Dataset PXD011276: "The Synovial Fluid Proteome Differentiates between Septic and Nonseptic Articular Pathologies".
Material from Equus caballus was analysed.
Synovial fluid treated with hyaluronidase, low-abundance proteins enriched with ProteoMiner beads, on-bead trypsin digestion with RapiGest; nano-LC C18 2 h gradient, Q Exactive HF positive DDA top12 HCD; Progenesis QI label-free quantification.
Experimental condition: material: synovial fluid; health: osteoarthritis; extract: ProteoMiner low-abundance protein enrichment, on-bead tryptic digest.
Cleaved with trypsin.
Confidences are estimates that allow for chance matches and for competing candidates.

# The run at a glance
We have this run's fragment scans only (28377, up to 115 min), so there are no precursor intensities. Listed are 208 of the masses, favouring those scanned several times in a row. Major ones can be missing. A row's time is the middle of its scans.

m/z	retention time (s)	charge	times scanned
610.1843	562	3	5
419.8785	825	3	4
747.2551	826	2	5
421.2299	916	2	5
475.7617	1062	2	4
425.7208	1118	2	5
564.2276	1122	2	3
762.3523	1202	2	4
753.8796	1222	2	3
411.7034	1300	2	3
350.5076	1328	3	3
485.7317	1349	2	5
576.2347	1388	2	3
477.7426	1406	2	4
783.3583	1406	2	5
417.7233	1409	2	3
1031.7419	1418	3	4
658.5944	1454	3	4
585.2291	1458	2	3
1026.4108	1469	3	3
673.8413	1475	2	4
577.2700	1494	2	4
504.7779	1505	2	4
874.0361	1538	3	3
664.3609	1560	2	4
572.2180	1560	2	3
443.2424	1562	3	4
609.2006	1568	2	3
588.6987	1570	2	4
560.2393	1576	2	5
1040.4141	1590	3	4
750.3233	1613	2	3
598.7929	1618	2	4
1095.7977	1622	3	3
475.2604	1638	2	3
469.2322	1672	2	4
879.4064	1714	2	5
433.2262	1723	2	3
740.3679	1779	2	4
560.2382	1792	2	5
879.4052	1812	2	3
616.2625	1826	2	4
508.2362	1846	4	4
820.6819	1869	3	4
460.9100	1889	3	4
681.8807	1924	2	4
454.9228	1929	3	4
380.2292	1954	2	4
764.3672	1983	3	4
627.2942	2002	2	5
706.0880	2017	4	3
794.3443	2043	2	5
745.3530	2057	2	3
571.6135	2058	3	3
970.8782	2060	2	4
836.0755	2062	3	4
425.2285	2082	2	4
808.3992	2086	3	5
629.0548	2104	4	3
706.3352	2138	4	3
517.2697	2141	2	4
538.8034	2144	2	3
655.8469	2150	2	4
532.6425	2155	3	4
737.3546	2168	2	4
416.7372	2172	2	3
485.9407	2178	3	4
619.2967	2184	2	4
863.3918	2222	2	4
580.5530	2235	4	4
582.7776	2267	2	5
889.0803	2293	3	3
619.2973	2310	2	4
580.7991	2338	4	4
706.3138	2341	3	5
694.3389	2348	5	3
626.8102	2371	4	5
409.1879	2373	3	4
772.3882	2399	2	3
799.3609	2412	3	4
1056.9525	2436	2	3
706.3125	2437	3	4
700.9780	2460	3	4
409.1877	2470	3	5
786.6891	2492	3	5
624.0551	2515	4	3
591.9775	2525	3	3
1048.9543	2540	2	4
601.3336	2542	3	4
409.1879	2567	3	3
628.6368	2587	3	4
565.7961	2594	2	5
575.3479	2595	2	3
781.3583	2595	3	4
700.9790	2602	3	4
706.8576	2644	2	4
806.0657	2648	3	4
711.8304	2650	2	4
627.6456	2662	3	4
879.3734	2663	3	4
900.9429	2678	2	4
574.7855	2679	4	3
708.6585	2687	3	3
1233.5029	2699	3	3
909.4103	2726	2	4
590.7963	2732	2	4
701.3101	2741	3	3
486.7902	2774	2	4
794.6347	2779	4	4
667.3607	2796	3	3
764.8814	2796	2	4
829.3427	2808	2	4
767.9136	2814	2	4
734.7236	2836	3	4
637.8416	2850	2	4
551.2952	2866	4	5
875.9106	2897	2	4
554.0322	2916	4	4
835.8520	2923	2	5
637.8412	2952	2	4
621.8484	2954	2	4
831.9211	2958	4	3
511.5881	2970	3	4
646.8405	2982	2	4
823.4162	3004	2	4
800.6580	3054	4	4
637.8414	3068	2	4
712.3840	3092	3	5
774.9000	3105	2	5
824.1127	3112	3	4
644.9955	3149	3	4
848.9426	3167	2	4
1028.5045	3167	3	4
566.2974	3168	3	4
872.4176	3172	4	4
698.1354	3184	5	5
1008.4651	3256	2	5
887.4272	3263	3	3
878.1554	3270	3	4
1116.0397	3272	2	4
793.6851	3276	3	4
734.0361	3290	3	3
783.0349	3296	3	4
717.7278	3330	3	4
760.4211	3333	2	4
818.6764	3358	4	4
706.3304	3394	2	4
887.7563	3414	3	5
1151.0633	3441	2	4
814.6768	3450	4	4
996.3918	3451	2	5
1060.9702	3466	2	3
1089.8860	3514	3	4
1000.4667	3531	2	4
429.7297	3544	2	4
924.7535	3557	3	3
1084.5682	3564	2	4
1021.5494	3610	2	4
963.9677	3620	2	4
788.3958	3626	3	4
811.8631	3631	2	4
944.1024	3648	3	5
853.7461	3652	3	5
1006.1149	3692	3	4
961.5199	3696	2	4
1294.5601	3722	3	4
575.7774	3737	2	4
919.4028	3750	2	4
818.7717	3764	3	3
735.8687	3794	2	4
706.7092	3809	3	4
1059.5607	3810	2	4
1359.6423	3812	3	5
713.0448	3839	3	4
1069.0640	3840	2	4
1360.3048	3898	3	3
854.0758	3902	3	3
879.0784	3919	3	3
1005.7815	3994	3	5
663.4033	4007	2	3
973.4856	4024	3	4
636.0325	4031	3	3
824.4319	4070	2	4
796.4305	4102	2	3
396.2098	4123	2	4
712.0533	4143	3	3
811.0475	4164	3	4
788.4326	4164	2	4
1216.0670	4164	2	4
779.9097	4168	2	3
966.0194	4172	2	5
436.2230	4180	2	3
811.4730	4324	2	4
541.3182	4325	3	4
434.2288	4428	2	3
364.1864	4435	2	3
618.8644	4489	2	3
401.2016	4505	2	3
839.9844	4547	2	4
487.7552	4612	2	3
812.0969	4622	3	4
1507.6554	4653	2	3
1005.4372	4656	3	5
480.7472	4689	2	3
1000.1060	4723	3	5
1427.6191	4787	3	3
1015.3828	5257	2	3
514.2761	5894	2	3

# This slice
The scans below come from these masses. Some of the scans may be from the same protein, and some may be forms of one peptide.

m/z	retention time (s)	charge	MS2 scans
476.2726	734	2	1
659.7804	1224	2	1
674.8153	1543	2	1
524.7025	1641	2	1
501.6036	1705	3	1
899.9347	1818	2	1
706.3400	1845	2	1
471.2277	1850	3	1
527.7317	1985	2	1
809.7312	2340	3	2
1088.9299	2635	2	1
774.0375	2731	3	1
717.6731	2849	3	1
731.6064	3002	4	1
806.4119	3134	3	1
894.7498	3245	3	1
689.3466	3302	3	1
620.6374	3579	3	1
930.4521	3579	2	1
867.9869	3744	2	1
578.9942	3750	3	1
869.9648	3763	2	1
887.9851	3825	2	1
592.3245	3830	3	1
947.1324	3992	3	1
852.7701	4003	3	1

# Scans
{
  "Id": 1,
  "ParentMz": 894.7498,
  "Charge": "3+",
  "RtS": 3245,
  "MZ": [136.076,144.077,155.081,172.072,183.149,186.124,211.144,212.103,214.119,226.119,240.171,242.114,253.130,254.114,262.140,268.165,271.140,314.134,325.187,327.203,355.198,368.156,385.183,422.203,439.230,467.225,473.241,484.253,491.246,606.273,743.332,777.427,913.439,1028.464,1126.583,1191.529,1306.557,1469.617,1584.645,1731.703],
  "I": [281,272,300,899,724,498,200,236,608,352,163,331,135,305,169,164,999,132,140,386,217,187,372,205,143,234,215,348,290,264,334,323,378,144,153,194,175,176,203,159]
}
Suggested sequence: NGVNVISGPIFDYDYDGLHDTQDK, confident
Protein: Autotaxin (ENPP2, A0A3Q2H8V4)
What each peak is: imm Y = 136.076 | a2+ = 144.077 | int. GP = 155.081 | b2+ = 172.072 | int. PI-CO = 183.149 | int. VN-CO = 186.124 | int. PI = 211.144 | int. VN = 214.119 | int. SGP = 242.114 | b3-H2O+ = 253.130 | b3-NH3+ = 254.114 | y2+ = 262.140 | int. GPI = 268.165 | b3+ = 271.140 | int. NVI = 327.203 | int. ISGP = 355.198 | b4-NH3+ = 368.156 | b4+ = 385.183 | b5-NH3+ = 467.225 | y4-H2O+ = 473.241 | b5+ = 484.253 | y4+ = 491.246 | y5+ = 606.273 | y6+ = 743.332 | y8+ = 913.439 | y9+ = 1028.464 | y10+ = 1191.529 | y11+ = 1306.557 | y12+ = 1469.617 | y13+ = 1584.645 | y14+ = 1731.703

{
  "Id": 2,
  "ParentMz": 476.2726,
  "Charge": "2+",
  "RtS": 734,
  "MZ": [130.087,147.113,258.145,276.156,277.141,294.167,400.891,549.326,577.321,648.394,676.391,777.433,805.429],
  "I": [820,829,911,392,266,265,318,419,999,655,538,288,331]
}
Suggested sequence: HRSPVVEK, confident
Protein: Interstitial collagenase (MMP1, Q9XSZ5)
What each peak is: y1-NH3+ = 130.087 | y1+ = 147.113 | y2-H2O+ = 258.145 | y2+ = 276.156 | b2-NH3+ = 277.141 | b2+ = 294.167 | a5+ = 549.326 | b5+ = 577.321 | a6+ = 648.394 | b6+ = 676.391 | a7+ = 777.433 | b7+ = 805.429

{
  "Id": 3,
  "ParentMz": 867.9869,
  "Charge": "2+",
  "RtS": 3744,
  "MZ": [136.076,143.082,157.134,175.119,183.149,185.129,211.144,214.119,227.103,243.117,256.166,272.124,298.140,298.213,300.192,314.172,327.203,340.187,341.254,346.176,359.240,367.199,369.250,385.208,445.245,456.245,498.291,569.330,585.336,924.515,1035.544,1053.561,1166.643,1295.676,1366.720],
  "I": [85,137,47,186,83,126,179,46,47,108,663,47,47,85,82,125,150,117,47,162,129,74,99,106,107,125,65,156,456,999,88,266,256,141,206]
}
Suggested sequence: AALLAELEPLEPEALR, confident
Protein: UDP-N-acetylhexosamine pyrophosphorylase-like protein 1 (UAP1L1, A0A3Q2GW03)
What each peak is: b2+ = 143.082 | int. AL-CO = 157.134 | y1+ = 175.119 | int. PL-CO = 183.149 | int. AL = 185.129 | int. PL = 211.144 | int. EP = 227.103 | b3+ = 256.166 | int. PEA = 298.140 | int. ALL = 298.213 | int. LAE = 314.172 | int. LEP = 340.187 | a4+ = 341.254 | y3+ = 359.240 | b4+ = 369.250 | b6+ = 569.330 | y5+ = 585.336 | y8+ = 924.515 | y9-H2O+ = 1035.544 | y9+ = 1053.561 | y10+ = 1166.643 | y11+ = 1295.676 | y12+ = 1366.720

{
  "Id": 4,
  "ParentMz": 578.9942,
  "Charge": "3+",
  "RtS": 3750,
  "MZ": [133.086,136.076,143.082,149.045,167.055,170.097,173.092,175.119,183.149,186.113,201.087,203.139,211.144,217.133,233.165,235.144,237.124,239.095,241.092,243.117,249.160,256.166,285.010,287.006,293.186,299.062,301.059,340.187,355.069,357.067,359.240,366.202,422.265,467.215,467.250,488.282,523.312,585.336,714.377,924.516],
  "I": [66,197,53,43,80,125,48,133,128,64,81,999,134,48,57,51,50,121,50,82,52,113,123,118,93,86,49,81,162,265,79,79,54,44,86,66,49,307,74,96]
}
Same neutral mass as scan 3, at another charge and at about the same time. The peaks in common include that scan's b2+, b3+, y1+, y3+, y5+ and y8+.
Suggested sequence: AALLAELEPLEPEALR, confident
Protein: UDP-N-acetylhexosamine pyrophosphorylase-like protein 1 (UAP1L1, A0A3Q2GW03)
What each peak is: b2+ = 143.082 | y1+ = 175.119 | b3+ = 256.166 | y3+ = 359.240 | y4+ = 488.282 | y5+ = 585.336 | y6+ = 714.377 | y8+ = 924.516

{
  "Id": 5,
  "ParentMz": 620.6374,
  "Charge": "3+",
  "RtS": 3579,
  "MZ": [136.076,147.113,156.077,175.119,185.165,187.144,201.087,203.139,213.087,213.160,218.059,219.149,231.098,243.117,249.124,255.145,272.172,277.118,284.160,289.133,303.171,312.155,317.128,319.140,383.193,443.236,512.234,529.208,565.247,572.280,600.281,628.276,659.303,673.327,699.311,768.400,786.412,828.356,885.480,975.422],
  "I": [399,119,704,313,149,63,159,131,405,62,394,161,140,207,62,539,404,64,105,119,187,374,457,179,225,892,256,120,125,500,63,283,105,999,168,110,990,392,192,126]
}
Suggested sequence: C[Carbamidomethyl]GVPDVAEFVLTEGNPR, confident
Protein: Interstitial collagenase (MMP1, Q9XSZ5)
What each peak is: y1+ = 175.119 | int. VL-CO = 185.165 | int. AE = 201.087 | int. PD = 213.087 | int. VL = 213.160 | b2+ = 218.059 | int. TE = 231.098 | int. EF-CO = 249.124 | y2-NH3+ = 255.145 | y2+ = 272.172 | int. EF = 277.118 | a3+ = 289.133 | int. VPD = 312.155 | b3+ = 317.128 | int. PDVA = 383.193 | y4+ = 443.236 | int. PDVAE = 512.234 | b5+ = 529.208 | y5+ = 572.280 | a6+ = 600.281 | b6+ = 628.276 | int. PDVAEF = 659.303 | y6+ = 673.327 | b7+ = 699.311 | y7-H2O+ = 768.400 | y7+ = 786.412 | b8+ = 828.356 | y8+ = 885.480 | b9+ = 975.422

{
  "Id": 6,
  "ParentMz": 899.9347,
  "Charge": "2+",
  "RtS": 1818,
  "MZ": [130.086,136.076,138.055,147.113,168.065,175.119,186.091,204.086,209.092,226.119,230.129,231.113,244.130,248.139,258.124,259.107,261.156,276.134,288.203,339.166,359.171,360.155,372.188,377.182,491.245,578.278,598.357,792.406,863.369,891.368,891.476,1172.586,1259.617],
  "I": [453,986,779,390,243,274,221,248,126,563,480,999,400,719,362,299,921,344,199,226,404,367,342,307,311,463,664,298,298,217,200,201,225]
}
Suggested sequence: QFTYSSGHVTLSTENK, confident
Protein: Complement C5 (C5, A0A9L0RMF3)
What each peak is: y1-NH3+ = 130.086 | imm Y = 136.076 | y1+ = 147.113 | y2-NH3+ = 244.130 | a2+ = 248.139 | b2-H2O+ = 258.124 | b2-NH3+ = 259.107 | y2+ = 261.156 | b2+ = 276.134 | b3-H2O+ = 359.171 | b3-NH3+ = 360.155 | y3-H2O+ = 372.188 | b3+ = 377.182 | y4+ = 491.245 | y5+ = 578.278 | y7+ = 792.406 | b8-NH3+ = 891.368 | y8+ = 891.476 | y11+ = 1172.586 | y12+ = 1259.617

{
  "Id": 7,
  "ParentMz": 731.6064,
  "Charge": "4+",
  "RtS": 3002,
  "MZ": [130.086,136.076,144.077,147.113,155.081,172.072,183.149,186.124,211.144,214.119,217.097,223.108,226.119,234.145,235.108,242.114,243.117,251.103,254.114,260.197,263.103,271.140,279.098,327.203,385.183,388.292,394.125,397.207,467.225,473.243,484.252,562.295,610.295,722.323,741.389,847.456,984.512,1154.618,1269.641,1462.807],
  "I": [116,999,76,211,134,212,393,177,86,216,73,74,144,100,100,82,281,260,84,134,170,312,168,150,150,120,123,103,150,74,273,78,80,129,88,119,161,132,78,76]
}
Compared with scan 1, the neutral mass is about 241.17 Da heavier. Recurring here: scan 1's b2+, b3+, b4+ and b5+. Shifted by that mass: scan 1's y5+ to 847.456 (y7+ here), y6+ to 984.512 (y8+ here), y8+ to 1154.618 (y10+ here), y9+ to 1269.641 (y11+ here).
Suggested sequence: NGVNVISGPIFDYDYDGLHDTQDKIK, probable
Protein: Autotaxin (ENPP2, A0A3Q2H8V4)
What each peak is: y1-NH3+ = 130.086 | imm Y = 136.076 | a2+ = 144.077 | y1+ = 147.113 | int. GP = 155.081 | b2+ = 172.072 | int. PI-CO = 183.149 | int. VN-CO = 186.124 | int. PI = 211.144 | int. VN = 214.119 | int. FD-CO = 235.108 | int. SGP = 242.114 | int. DY-CO = 251.103 | b3-NH3+ = 254.114 | y2+ = 260.197 | int. FD = 263.103 | b3+ = 271.140 | int. DY = 279.098 | int. NVI = 327.203 | b4+ = 385.183 | y3+ = 388.292 | int. DYD = 394.125 | b5-NH3+ = 467.225 | int. PIFD = 473.243 | b5+ = 484.252 | b8+ = 741.389 | y7+ = 847.456 | y8+ = 984.512 | y10+ = 1154.618 | y11+ = 1269.641

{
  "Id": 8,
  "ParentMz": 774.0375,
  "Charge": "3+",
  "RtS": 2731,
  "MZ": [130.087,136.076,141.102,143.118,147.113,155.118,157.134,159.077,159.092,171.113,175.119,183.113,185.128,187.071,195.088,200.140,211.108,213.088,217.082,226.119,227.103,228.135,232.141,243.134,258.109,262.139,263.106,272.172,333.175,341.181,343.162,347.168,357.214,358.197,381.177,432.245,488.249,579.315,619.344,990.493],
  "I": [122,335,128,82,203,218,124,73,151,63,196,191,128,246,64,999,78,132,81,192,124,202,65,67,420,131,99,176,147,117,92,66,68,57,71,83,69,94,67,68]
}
Suggested sequence: NIDAAVSEEDTGKTYFFVADK, probable
Protein: Interstitial collagenase (MMP1, Q9XSZ5)
What each peak is: y1-NH3+ = 130.087 | imm Y = 136.076 | int. AV-CO = 143.118 | y1+ = 147.113 | int. TG = 159.077 | int. AV = 171.113 | int. DA = 187.071 | a2+ = 200.140 | b2-NH3+ = 211.108 | int. SE = 217.082 | b2+ = 228.135 | int. DAA = 258.109 | y2+ = 262.139 | y3+ = 333.175 | b3+ = 343.162 | y4+ = 432.245 | y5+ = 579.315 | y8+ = 990.493

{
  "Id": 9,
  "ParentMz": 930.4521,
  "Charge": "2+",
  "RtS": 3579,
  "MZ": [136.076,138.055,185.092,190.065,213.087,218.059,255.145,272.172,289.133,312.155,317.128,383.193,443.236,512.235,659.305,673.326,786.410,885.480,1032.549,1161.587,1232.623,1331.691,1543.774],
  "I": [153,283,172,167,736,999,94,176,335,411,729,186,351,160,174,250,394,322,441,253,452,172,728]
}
Same neutral mass as scan 5, in a different charge state and at about the same time. Shared peaks include scan 5's b2+, b3+, y2+, y4+, y6+, y7+ and y8+.
Suggested sequence: C[Carbamidomethyl]GVPDVAEFVLTEGNPR, confident
Protein: Interstitial collagenase (MMP1, Q9XSZ5)
What each peak is: int. PD-CO = 185.092 | a2+ = 190.065 | int. PD = 213.087 | b2+ = 218.059 | y2-NH3+ = 255.145 | y2+ = 272.172 | a3+ = 289.133 | int. VPD = 312.155 | b3+ = 317.128 | int. PDVA = 383.193 | y4+ = 443.236 | int. PDVAE = 512.235 | int. PDVAEF = 659.305 | y6+ = 673.326 | y7+ = 786.410 | y8+ = 885.480 | y9+ = 1032.549 | y10+ = 1161.587 | y11+ = 1232.623 | y12+ = 1331.691 | y14+ = 1543.774

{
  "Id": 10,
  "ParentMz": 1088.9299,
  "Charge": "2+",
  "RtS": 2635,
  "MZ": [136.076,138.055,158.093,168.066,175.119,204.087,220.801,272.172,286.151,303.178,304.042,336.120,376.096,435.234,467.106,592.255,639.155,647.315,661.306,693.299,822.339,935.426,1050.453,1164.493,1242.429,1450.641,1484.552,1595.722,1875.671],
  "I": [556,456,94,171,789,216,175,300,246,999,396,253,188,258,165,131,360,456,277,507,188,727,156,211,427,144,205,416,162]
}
Suggested sequence: C[Pyro-carbamidomethyl]C[Carbamidomethyl]YDGAFRNDLETC[Carbamidomethyl]EQR, probable
Protein: Complement C5 (C5, A0A9L0RMF3)
What each peak is: imm Y = 136.076 | y1-NH3+ = 158.093 | y1+ = 175.119 | y2-NH3+ = 286.151 | y2+ = 303.178 | b2+ = 304.042 | int. YDG = 336.120 | b3+ = 467.106 | y4+ = 592.255 | b5+ = 639.155 | y5+ = 693.299 | y6+ = 822.339 | y7+ = 935.426 | y8+ = 1050.453 | y9+ = 1164.493 | b10+ = 1242.429 | y11-NH3+ = 1450.641 | b12+ = 1484.552 | y13+ = 1595.722

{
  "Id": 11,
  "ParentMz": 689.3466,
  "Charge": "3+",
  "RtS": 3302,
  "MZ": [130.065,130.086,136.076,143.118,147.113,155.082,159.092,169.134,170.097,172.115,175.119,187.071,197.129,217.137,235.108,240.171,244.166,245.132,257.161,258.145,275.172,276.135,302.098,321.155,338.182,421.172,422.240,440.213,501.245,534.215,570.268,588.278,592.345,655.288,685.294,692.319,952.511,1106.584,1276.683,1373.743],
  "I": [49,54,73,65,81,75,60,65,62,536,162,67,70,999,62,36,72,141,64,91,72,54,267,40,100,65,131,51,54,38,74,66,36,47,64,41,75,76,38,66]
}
Suggested sequence: MIADDFPGIGDKVDAVFQK, probable
Protein: Interstitial collagenase (MMP1, Q9XSZ5)
What each peak is: y1-NH3+ = 130.086 | y1+ = 147.113 | int. PG = 155.082 | int. AD = 187.071 | a2+ = 217.137 | b2+ = 245.132 | y2-H2O+ = 257.161 | y2-NH3+ = 258.145 | y2+ = 275.172 | int. FQ = 276.135 | int. ADD = 302.098 | y3+ = 422.240 | int. PGIGD = 440.213 | y5+ = 592.345 | y10+ = 1106.584 | y12+ = 1276.683 | y13+ = 1373.743

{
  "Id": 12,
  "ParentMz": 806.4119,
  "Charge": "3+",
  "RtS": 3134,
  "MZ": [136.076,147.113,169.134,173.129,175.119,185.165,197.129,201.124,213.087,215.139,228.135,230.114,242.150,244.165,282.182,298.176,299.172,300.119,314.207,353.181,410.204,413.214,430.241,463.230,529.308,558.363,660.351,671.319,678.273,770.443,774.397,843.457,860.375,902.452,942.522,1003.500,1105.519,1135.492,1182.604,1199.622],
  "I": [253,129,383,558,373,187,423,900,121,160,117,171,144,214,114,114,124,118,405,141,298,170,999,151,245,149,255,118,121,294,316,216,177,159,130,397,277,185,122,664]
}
Suggested sequence: LPDSSYQSINIPVTQNMVPSAR, probable
Protein: Complement C5 (C5, A0A9L0RMF3)
What each peak is: imm Y = 136.076 | int. PV-CO = 169.134 | int. SI-CO = 173.129 | y1+ = 175.119 | int. PV = 197.129 | int. SI = 201.124 | int. PD = 213.087 | int. IN = 228.135 | int. TQ = 230.114 | a3+ = 298.176 | int. PDS = 300.119 | y4-NH3+ = 413.214 | y4+ = 430.241 | y5+ = 529.308 | y6+ = 660.351 | int. PVTQNM = 671.319 | int. PDSSYQ = 678.273 | y7+ = 774.397 | b8-H2O+ = 860.375 | y8+ = 902.452 | y9+ = 1003.500 | b10+ = 1105.519 | y11-NH3+ = 1182.604 | y11+ = 1199.622

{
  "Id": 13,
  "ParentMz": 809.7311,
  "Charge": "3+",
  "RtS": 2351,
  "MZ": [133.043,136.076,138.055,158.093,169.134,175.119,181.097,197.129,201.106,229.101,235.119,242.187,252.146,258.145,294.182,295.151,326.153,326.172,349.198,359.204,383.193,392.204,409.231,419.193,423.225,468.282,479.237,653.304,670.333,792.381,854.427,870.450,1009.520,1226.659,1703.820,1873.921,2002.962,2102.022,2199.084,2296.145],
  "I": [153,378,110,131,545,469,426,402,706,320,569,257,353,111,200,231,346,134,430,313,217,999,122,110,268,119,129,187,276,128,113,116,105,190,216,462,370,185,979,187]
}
Suggested sequence: MPPVEGIC[Carbamidomethyl]TSESLGVGPGGSRPSR, probable
Protein: Complement C5 (C5, A0A9L0RMF3)
What each peak is: imm C(cam) = 133.043 | y1-NH3+ = 158.093 | int. PV-CO = 169.134 | y1+ = 175.119 | int. PV = 197.129 | a2+ = 201.106 | b2+ = 229.101 | int. SLG = 258.145 | int. PPV = 294.182 | b3+ = 326.153 | int. PVE = 326.172 | y3+ = 359.204 | int. PVEG = 383.193 | int. PPVE = 423.225 | y9+ = 870.450 | y11-NH3+ = 1009.520 | y13+ = 1226.659 | y17+ = 1703.820 | y19+ = 1873.921 | y20+ = 2002.962 | y21+ = 2102.022 | y22+ = 2199.084 | y23+ = 2296.145

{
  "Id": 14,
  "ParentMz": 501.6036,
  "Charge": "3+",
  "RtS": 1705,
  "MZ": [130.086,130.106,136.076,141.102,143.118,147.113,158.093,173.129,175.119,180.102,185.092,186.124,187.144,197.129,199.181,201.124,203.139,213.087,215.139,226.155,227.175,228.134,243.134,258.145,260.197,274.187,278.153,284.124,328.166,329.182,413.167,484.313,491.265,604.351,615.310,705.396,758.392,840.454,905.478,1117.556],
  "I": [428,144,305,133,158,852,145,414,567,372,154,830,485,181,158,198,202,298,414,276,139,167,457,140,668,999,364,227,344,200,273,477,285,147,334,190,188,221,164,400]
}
Suggested sequence: VTGKPDAETLNVMK, confident
Protein: Interstitial collagenase (MMP1, Q9XSZ5)
What each peak is: y1-NH3+ = 130.086 | y1+ = 147.113 | a2+ = 173.129 | b2+ = 201.124 | b3+ = 258.145 | y2+ = 278.153 | int. PDA = 284.124 | int. TLN = 329.182 | int. PDAE = 413.167 | y4+ = 491.265 | y5+ = 604.351 | y6+ = 705.396 | y8+ = 905.478 | y10+ = 1117.556

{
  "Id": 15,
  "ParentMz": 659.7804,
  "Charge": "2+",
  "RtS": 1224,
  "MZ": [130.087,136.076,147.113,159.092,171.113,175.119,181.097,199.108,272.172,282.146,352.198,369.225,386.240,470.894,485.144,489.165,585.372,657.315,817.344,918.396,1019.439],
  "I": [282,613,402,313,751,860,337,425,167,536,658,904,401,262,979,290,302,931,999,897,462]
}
Suggested sequence: DSPTTC[Carbamidomethyl]GAC[Carbamidomethyl]PPR, confident
Protein: TNF receptor superfamily member 6b (TNFRSF6B, A0A3Q2IEK0)
What each peak is: int. PT-CO = 171.113 | y1+ = 175.119 | int. PT-H2O = 181.097 | int. PT = 199.108 | y2+ = 272.172 | y3-NH3+ = 352.198 | y3+ = 369.225 | y6+ = 657.315 | y7+ = 817.344 | y8+ = 918.396 | y9+ = 1019.439

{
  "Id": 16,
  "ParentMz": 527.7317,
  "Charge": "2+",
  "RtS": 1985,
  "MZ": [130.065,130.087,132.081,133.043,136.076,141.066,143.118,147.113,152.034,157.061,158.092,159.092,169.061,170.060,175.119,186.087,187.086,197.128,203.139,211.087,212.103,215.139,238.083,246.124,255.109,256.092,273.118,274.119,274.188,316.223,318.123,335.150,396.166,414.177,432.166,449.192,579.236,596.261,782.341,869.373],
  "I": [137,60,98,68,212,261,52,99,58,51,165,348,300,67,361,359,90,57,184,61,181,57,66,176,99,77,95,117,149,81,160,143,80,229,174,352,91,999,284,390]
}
Suggested sequence: ANSWFNC[Carbamidomethyl]R, confident
Protein: Interstitial collagenase (MMP1, Q9XSZ5)
What each peak is: imm C(cam) = 133.043 | a2+ = 158.092 | imm W = 159.092 | b2-NH3+ = 169.061 | y1+ = 175.119 | b2+ = 186.087 | int. SW-CO = 246.124 | b3-H2O+ = 255.109 | b3-NH3+ = 256.092 | b3+ = 273.118 | int. SW = 274.119 | y2-NH3+ = 318.123 | y2+ = 335.150 | y3-NH3+ = 432.166 | y3+ = 449.192 | y4-NH3+ = 579.236 | y4+ = 596.261 | y5+ = 782.341 | y6+ = 869.373

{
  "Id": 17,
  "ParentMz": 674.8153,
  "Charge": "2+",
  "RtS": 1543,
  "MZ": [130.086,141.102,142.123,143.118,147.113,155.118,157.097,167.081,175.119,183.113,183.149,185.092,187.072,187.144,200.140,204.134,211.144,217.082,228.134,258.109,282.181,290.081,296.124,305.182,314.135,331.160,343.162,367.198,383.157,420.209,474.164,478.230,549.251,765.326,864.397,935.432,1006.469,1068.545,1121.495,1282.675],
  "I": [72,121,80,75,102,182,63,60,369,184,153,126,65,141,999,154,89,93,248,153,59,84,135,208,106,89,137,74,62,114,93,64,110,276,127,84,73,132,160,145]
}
Compared with scan 8, this peptide measures about 971.47 Da lighter. Shared peaks include scan 8's b2+, b3+ and y1+.
Suggested sequence: NIDAAVSEEDTGK, confident
Protein: Interstitial collagenase (MMP1, Q9XSZ5)
What each peak is: y1-NH3+ = 130.086 | y1+ = 147.113 | int. DA = 187.072 | a2+ = 200.140 | y2+ = 204.134 | int. SE = 217.082 | b2+ = 228.134 | int. DAA = 258.109 | y3+ = 305.182 | b3+ = 343.162 | y4+ = 420.209 | y5+ = 549.251 | y7+ = 765.326 | y8+ = 864.397 | y9+ = 935.432 | y10+ = 1006.469 | y11+ = 1121.495

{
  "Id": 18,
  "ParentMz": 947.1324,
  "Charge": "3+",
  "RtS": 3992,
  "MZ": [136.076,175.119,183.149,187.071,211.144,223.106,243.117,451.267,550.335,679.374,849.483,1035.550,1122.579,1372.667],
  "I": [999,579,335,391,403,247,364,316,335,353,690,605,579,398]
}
Suggested sequence: GSGEPAAVC[Carbamidomethyl]EISPLVSYSGEGLEVYLR, probable
Protein: UDP-N-acetylhexosamine pyrophosphorylase-like protein 1 (UAP1L1, A0A3Q2GW03)
What each peak is: imm Y = 136.076 | y1+ = 175.119 | int. PL-CO = 183.149 | int. GE = 187.071 | int. PL = 211.144 | y3+ = 451.267 | y4+ = 550.335 | y5+ = 679.374 | y7+ = 849.483 | y9+ = 1035.550 | y10+ = 1122.579 | y12+ = 1372.667

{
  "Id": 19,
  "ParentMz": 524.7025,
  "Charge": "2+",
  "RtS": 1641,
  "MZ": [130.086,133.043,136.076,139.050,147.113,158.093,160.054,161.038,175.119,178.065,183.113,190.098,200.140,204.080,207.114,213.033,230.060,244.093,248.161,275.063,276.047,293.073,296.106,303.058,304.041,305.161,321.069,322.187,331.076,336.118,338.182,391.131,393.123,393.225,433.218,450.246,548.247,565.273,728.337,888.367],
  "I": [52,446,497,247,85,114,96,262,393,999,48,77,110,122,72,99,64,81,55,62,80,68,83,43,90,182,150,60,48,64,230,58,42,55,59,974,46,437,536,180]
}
Suggested sequence: C[Carbamidomethyl]C[Carbamidomethyl]YDGAFR, confident
Protein: Complement C5 (C5, A0A9L0RMF3)
What each peak is: a1+ = 133.043 | imm Y = 136.076 | y1-NH3+ = 158.093 | y1+ = 175.119 | int. DGA = 244.093 | a2+ = 293.073 | b2-H2O+ = 303.058 | y2-NH3+ = 305.161 | b2+ = 321.069 | y2+ = 322.187 | int. YDG = 336.118 | y3+ = 393.225 | y4-NH3+ = 433.218 | y4+ = 450.246 | y5-NH3+ = 548.247 | y5+ = 565.273 | y6+ = 728.337 | y7+ = 888.367

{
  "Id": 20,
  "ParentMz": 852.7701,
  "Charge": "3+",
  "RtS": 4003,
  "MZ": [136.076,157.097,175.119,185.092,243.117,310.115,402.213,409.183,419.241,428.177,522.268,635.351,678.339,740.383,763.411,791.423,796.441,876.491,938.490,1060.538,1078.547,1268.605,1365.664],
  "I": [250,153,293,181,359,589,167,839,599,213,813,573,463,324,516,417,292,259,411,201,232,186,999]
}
Suggested sequence: DGHVILQLDSIPSNEFLC[Carbamidomethyl]VPFR, confident
Protein: Complement C5 (C5, A0A9L0RMF3)
What each peak is: int. PS-CO = 157.097 | y1+ = 175.119 | int. PS = 185.092 | b3+ = 310.115 | y3-NH3+ = 402.213 | b4+ = 409.183 | y3+ = 419.241 | int. PSNE = 428.177 | b5+ = 522.268 | b6+ = 635.351 | y5+ = 678.339 | b7+ = 763.411 | y6+ = 791.423 | b8+ = 876.491 | y7+ = 938.490 | b10-H2O+ = 1060.538 | b10+ = 1078.547 | y10+ = 1268.605 | y11+ = 1365.664

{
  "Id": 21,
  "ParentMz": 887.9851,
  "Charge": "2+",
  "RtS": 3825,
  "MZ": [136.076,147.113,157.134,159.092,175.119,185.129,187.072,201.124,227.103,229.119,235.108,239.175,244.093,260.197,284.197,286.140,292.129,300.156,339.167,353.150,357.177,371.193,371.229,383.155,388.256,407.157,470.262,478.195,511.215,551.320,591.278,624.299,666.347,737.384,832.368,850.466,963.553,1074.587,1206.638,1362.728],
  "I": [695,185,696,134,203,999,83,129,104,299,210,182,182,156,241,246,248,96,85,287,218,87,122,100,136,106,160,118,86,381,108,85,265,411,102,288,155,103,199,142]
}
Suggested sequence: ALVEGVDQLLADYQIK, confident
Protein: Complement C5 (C5, A0A9L0RMF3)
What each peak is: imm Y = 136.076 | y1+ = 147.113 | a2+ = 157.134 | b2+ = 185.129 | int. EG = 187.072 | int. VE-CO = 201.124 | int. VE = 229.119 | int. DQ = 244.093 | y2+ = 260.197 | b3+ = 284.197 | int. VEG = 286.140 | int. YQ = 292.129 | int. LAD = 300.156 | int. DQL = 357.177 | y3-NH3+ = 371.229 | y3+ = 388.256 | int. DYQ = 407.157 | b5+ = 470.262 | int. ADYQ = 478.195 | y4+ = 551.320 | y5+ = 666.347 | y6+ = 737.384 | y7+ = 850.466 | y8+ = 963.553 | y9-NH3+ = 1074.587 | y10+ = 1206.638 | y12+ = 1362.728

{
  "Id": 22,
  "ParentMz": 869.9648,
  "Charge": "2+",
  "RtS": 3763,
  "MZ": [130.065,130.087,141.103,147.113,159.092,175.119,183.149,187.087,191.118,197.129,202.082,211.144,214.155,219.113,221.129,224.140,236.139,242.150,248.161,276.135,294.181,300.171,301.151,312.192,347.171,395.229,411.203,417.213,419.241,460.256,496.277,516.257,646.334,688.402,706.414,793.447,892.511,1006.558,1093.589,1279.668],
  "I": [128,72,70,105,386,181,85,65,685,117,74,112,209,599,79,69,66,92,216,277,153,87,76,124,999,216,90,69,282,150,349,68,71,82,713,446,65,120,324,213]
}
Suggested sequence: AFQLWSNVSPLTFTK, confident
Protein: Interstitial collagenase (MMP1, Q9XSZ5)
What each peak is: y1-NH3+ = 130.087 | y1+ = 147.113 | imm W = 159.092 | int. PL-CO = 183.149 | a2+ = 191.118 | int. SN = 202.082 | int. PL = 211.144 | int. QL-CO = 214.155 | b2+ = 219.113 | int. QL = 242.150 | y2+ = 248.161 | int. FQ = 276.135 | int. PLT-H2O = 294.181 | int. LW = 300.171 | int. SNV = 301.151 | int. PLT = 312.192 | b3+ = 347.171 | y3+ = 395.229 | b4+ = 460.256 | y4+ = 496.277 | b5+ = 646.334 | y6-H2O+ = 688.402 | y6+ = 706.414 | y7+ = 793.447 | y8+ = 892.511 | y9+ = 1006.558 | y10+ = 1093.589 | y11+ = 1279.668

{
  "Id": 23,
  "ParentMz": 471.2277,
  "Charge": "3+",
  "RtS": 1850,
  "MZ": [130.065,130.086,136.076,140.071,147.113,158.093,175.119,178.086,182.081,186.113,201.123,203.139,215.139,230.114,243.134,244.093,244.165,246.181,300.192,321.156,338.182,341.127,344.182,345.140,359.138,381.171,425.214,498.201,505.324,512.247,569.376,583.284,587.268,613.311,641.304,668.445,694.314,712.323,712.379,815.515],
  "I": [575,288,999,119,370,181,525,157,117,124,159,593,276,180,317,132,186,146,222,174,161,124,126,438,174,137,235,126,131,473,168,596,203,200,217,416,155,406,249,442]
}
Suggested sequence: IETQDIEASSYR, confident
Protein: Complement C5 (C5, A0A9L0RMF3)
What each peak is: imm Y = 136.076 | y1-NH3+ = 158.093 | y1+ = 175.119 | a2+ = 215.139 | int. TQ = 230.114 | b2+ = 243.134 | int. QD = 244.093 | y2-NH3+ = 321.156 | y2+ = 338.182 | b3+ = 344.182 | int. TQD = 345.140 | y3+ = 425.214 | y4+ = 512.247 | y5+ = 583.284 | b5+ = 587.268 | y6-H2O+ = 694.314 | y6+ = 712.323

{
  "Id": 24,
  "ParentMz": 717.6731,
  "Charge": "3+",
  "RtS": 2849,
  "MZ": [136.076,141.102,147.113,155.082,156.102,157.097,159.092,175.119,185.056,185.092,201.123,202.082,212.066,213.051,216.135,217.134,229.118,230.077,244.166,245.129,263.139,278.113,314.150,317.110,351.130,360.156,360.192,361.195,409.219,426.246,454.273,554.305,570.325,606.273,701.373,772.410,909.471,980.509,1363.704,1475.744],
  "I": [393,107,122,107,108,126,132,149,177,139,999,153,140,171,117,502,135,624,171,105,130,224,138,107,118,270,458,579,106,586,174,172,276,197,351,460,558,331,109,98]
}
Suggested sequence: DNSPFDGPGGNLAHAFQPGPR, confident
Protein: Interstitial collagenase (MMP1, Q9XSZ5)
What each peak is: y1+ = 175.119 | a2+ = 202.082 | b2-H2O+ = 212.066 | b2-NH3+ = 213.051 | b2+ = 230.077 | b3+ = 317.110 | int. PFD = 360.156 | y4-NH3+ = 409.219 | y4+ = 426.246 | y5+ = 554.305 | y6+ = 701.373 | y7+ = 772.410 | y8+ = 909.471 | y9+ = 980.509 | y15+ = 1475.744

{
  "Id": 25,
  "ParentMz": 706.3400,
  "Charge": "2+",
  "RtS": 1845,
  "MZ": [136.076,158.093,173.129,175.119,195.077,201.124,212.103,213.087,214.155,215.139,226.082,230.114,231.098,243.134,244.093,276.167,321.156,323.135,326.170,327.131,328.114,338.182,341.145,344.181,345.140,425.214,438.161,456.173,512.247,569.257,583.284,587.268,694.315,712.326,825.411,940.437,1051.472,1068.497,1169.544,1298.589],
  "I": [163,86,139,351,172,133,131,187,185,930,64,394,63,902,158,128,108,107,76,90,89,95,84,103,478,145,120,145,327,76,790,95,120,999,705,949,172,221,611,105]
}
Same neutral mass as scan 23, in a different charge state and at about the same time. Recurring here: scan 23's b3+, b5+, y1+, y2+, y3+, y4+, y5+ and y6+.
Suggested sequence: IETQDIEASSYR, confident
Protein: Complement C5 (C5, A0A9L0RMF3)
What each peak is: imm Y = 136.076 | y1-NH3+ = 158.093 | y1+ = 175.119 | int. TQ-H2O = 212.103 | int. ET-H2O = 213.087 | a2+ = 215.139 | int. TQ = 230.114 | int. ET = 231.098 | b2+ = 243.134 | int. QD = 244.093 | y2-NH3+ = 321.156 | b3-H2O+ = 326.170 | int. TQD-H2O = 327.131 | y2+ = 338.182 | b3+ = 344.181 | int. TQD = 345.140 | y3+ = 425.214 | y4+ = 512.247 | b5-H2O+ = 569.257 | y5+ = 583.284 | b5+ = 587.268 | y6-H2O+ = 694.315 | y6+ = 712.326 | y7+ = 825.411 | y8+ = 940.437 | y9-NH3+ = 1051.472 | y9+ = 1068.497 | y10+ = 1169.544 | y11+ = 1298.589

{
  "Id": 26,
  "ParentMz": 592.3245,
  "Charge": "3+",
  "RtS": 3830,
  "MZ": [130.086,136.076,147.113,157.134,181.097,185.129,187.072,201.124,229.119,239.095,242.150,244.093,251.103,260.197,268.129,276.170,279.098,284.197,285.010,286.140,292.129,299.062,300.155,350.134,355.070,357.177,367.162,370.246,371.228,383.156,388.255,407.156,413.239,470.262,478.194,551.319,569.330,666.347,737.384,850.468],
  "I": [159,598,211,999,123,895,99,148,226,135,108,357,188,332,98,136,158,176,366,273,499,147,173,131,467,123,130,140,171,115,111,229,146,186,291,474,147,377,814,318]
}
Same neutral mass as scan 21, at another charge and at about the same time. Recurring here: scan 21's b5+, y1+, y2+, y3+, y4+, y5+, y6+ and y7+.
Suggested sequence: ALVEGVDQLLADYQIK, confident
Protein: Complement C5 (C5, A0A9L0RMF3)
What each peak is: y1-NH3+ = 130.086 | imm Y = 136.076 | y1+ = 147.113 | a2+ = 157.134 | b2+ = 185.129 | int. EG = 187.072 | int. VE-CO = 201.124 | int. VE = 229.119 | int. QL = 242.150 | int. DQ = 244.093 | int. DY-CO = 251.103 | y2+ = 260.197 | int. VEG-H2O = 268.129 | int. DY = 279.098 | b3+ = 284.197 | int. VEG = 286.140 | int. YQ = 292.129 | int. LAD = 300.155 | int. ADY = 350.134 | int. DQL = 357.177 | y3-H2O+ = 370.246 | y3-NH3+ = 371.228 | y3+ = 388.255 | int. DYQ = 407.156 | b4+ = 413.239 | b5+ = 470.262 | int. ADYQ = 478.194 | y4+ = 551.319 | b6+ = 569.330 | y5+ = 666.347 | y6+ = 737.384 | y7+ = 850.468

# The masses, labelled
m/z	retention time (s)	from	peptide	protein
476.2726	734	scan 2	HRSPVVEK	MMP1
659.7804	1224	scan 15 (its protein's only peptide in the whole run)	DSPTTC[Carbamidomethyl]GAC[Carbamidomethyl]PPR	TNFRSF6B (rests on one peptide)
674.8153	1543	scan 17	NIDAAVSEEDTGK	MMP1
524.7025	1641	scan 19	C[Carbamidomethyl]C[Carbamidomethyl]YDGAFR	Complement C5 (A0A9L0RMF3)
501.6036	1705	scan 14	VTGKPDAETLNVMK	MMP1
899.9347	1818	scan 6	QFTYSSGHVTLSTENK	Complement C5 (A0A9L0RMF3)
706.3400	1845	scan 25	IETQDIEASSYR	Complement C5 (A0A9L0RMF3)
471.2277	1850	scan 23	IETQDIEASSYR	Complement C5 (A0A9L0RMF3)
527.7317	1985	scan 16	ANSWFNC[Carbamidomethyl]R	MMP1
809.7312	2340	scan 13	MPPVEGIC[Carbamidomethyl]TSESLGVGPGGSRPSR	Complement C5 (A0A9L0RMF3)
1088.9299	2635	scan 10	C[Pyro-carbamidomethyl]C[Carbamidomethyl]YDGAFRNDLETC[Carbamidomethyl]EQR	Complement C5 (A0A9L0RMF3)
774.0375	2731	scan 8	NIDAAVSEEDTGKTYFFVADK	MMP1
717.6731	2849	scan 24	DNSPFDGPGGNLAHAFQPGPR	MMP1
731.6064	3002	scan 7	NGVNVISGPIFDYDYDGLHDTQDKIK	ENPP2
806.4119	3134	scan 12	LPDSSYQSINIPVTQNMVPSAR	Complement C5 (A0A9L0RMF3)
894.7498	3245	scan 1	NGVNVISGPIFDYDYDGLHDTQDK	ENPP2
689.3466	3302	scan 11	MIADDFPGIGDKVDAVFQK	MMP1
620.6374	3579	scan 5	C[Carbamidomethyl]GVPDVAEFVLTEGNPR	MMP1
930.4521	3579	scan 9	C[Carbamidomethyl]GVPDVAEFVLTEGNPR	MMP1
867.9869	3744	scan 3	AALLAELEPLEPEALR	UAP1L1
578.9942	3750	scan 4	AALLAELEPLEPEALR	UAP1L1
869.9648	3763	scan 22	AFQLWSNVSPLTFTK	MMP1
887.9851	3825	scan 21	ALVEGVDQLLADYQIK	Complement C5 (A0A9L0RMF3)
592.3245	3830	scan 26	ALVEGVDQLLADYQIK	Complement C5 (A0A9L0RMF3)
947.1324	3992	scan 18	GSGEPAAVC[Carbamidomethyl]EISPLVSYSGEGLEVYLR	UAP1L1
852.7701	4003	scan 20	DGHVILQLDSIPSNEFLC[Carbamidomethyl]VPFR	Complement C5 (A0A9L0RMF3)

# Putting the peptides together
- Scans 1 and 7: 2 peptides of Autotaxin (ENPP2, A0A3Q2H8V4). These scans cover residues 761-786 of its 895 residues.
- Scans 2, 5, 8, 9, 11, 14, 16, 17, 22 and 24: 9 peptides of Interstitial collagenase (MMP1, Q9XSZ5). These scans cover residues 56-63, 75-88, 92-108, 137-151, 170-190, 376-396, 414-432 and 460-467 of its 469 residues.
- Scans 3, 4 and 18: 2 peptides of UDP-N-acetylhexosamine pyrophosphorylase-like protein 1 (UAP1L1, A0A3Q2GW03). These scans cover residues 32-47 and 458-484 of its 504 residues.
- Scans 6, 10, 12, 13, 19, 20, 21, 23, 25 and 26: 8 peptides of Complement C5 (C5, A0A9L0RMF3). These scans cover residues 63-78, 518-539, 698-714, 859-882, 1381-1392 and 1441-1478 of its 1679 residues.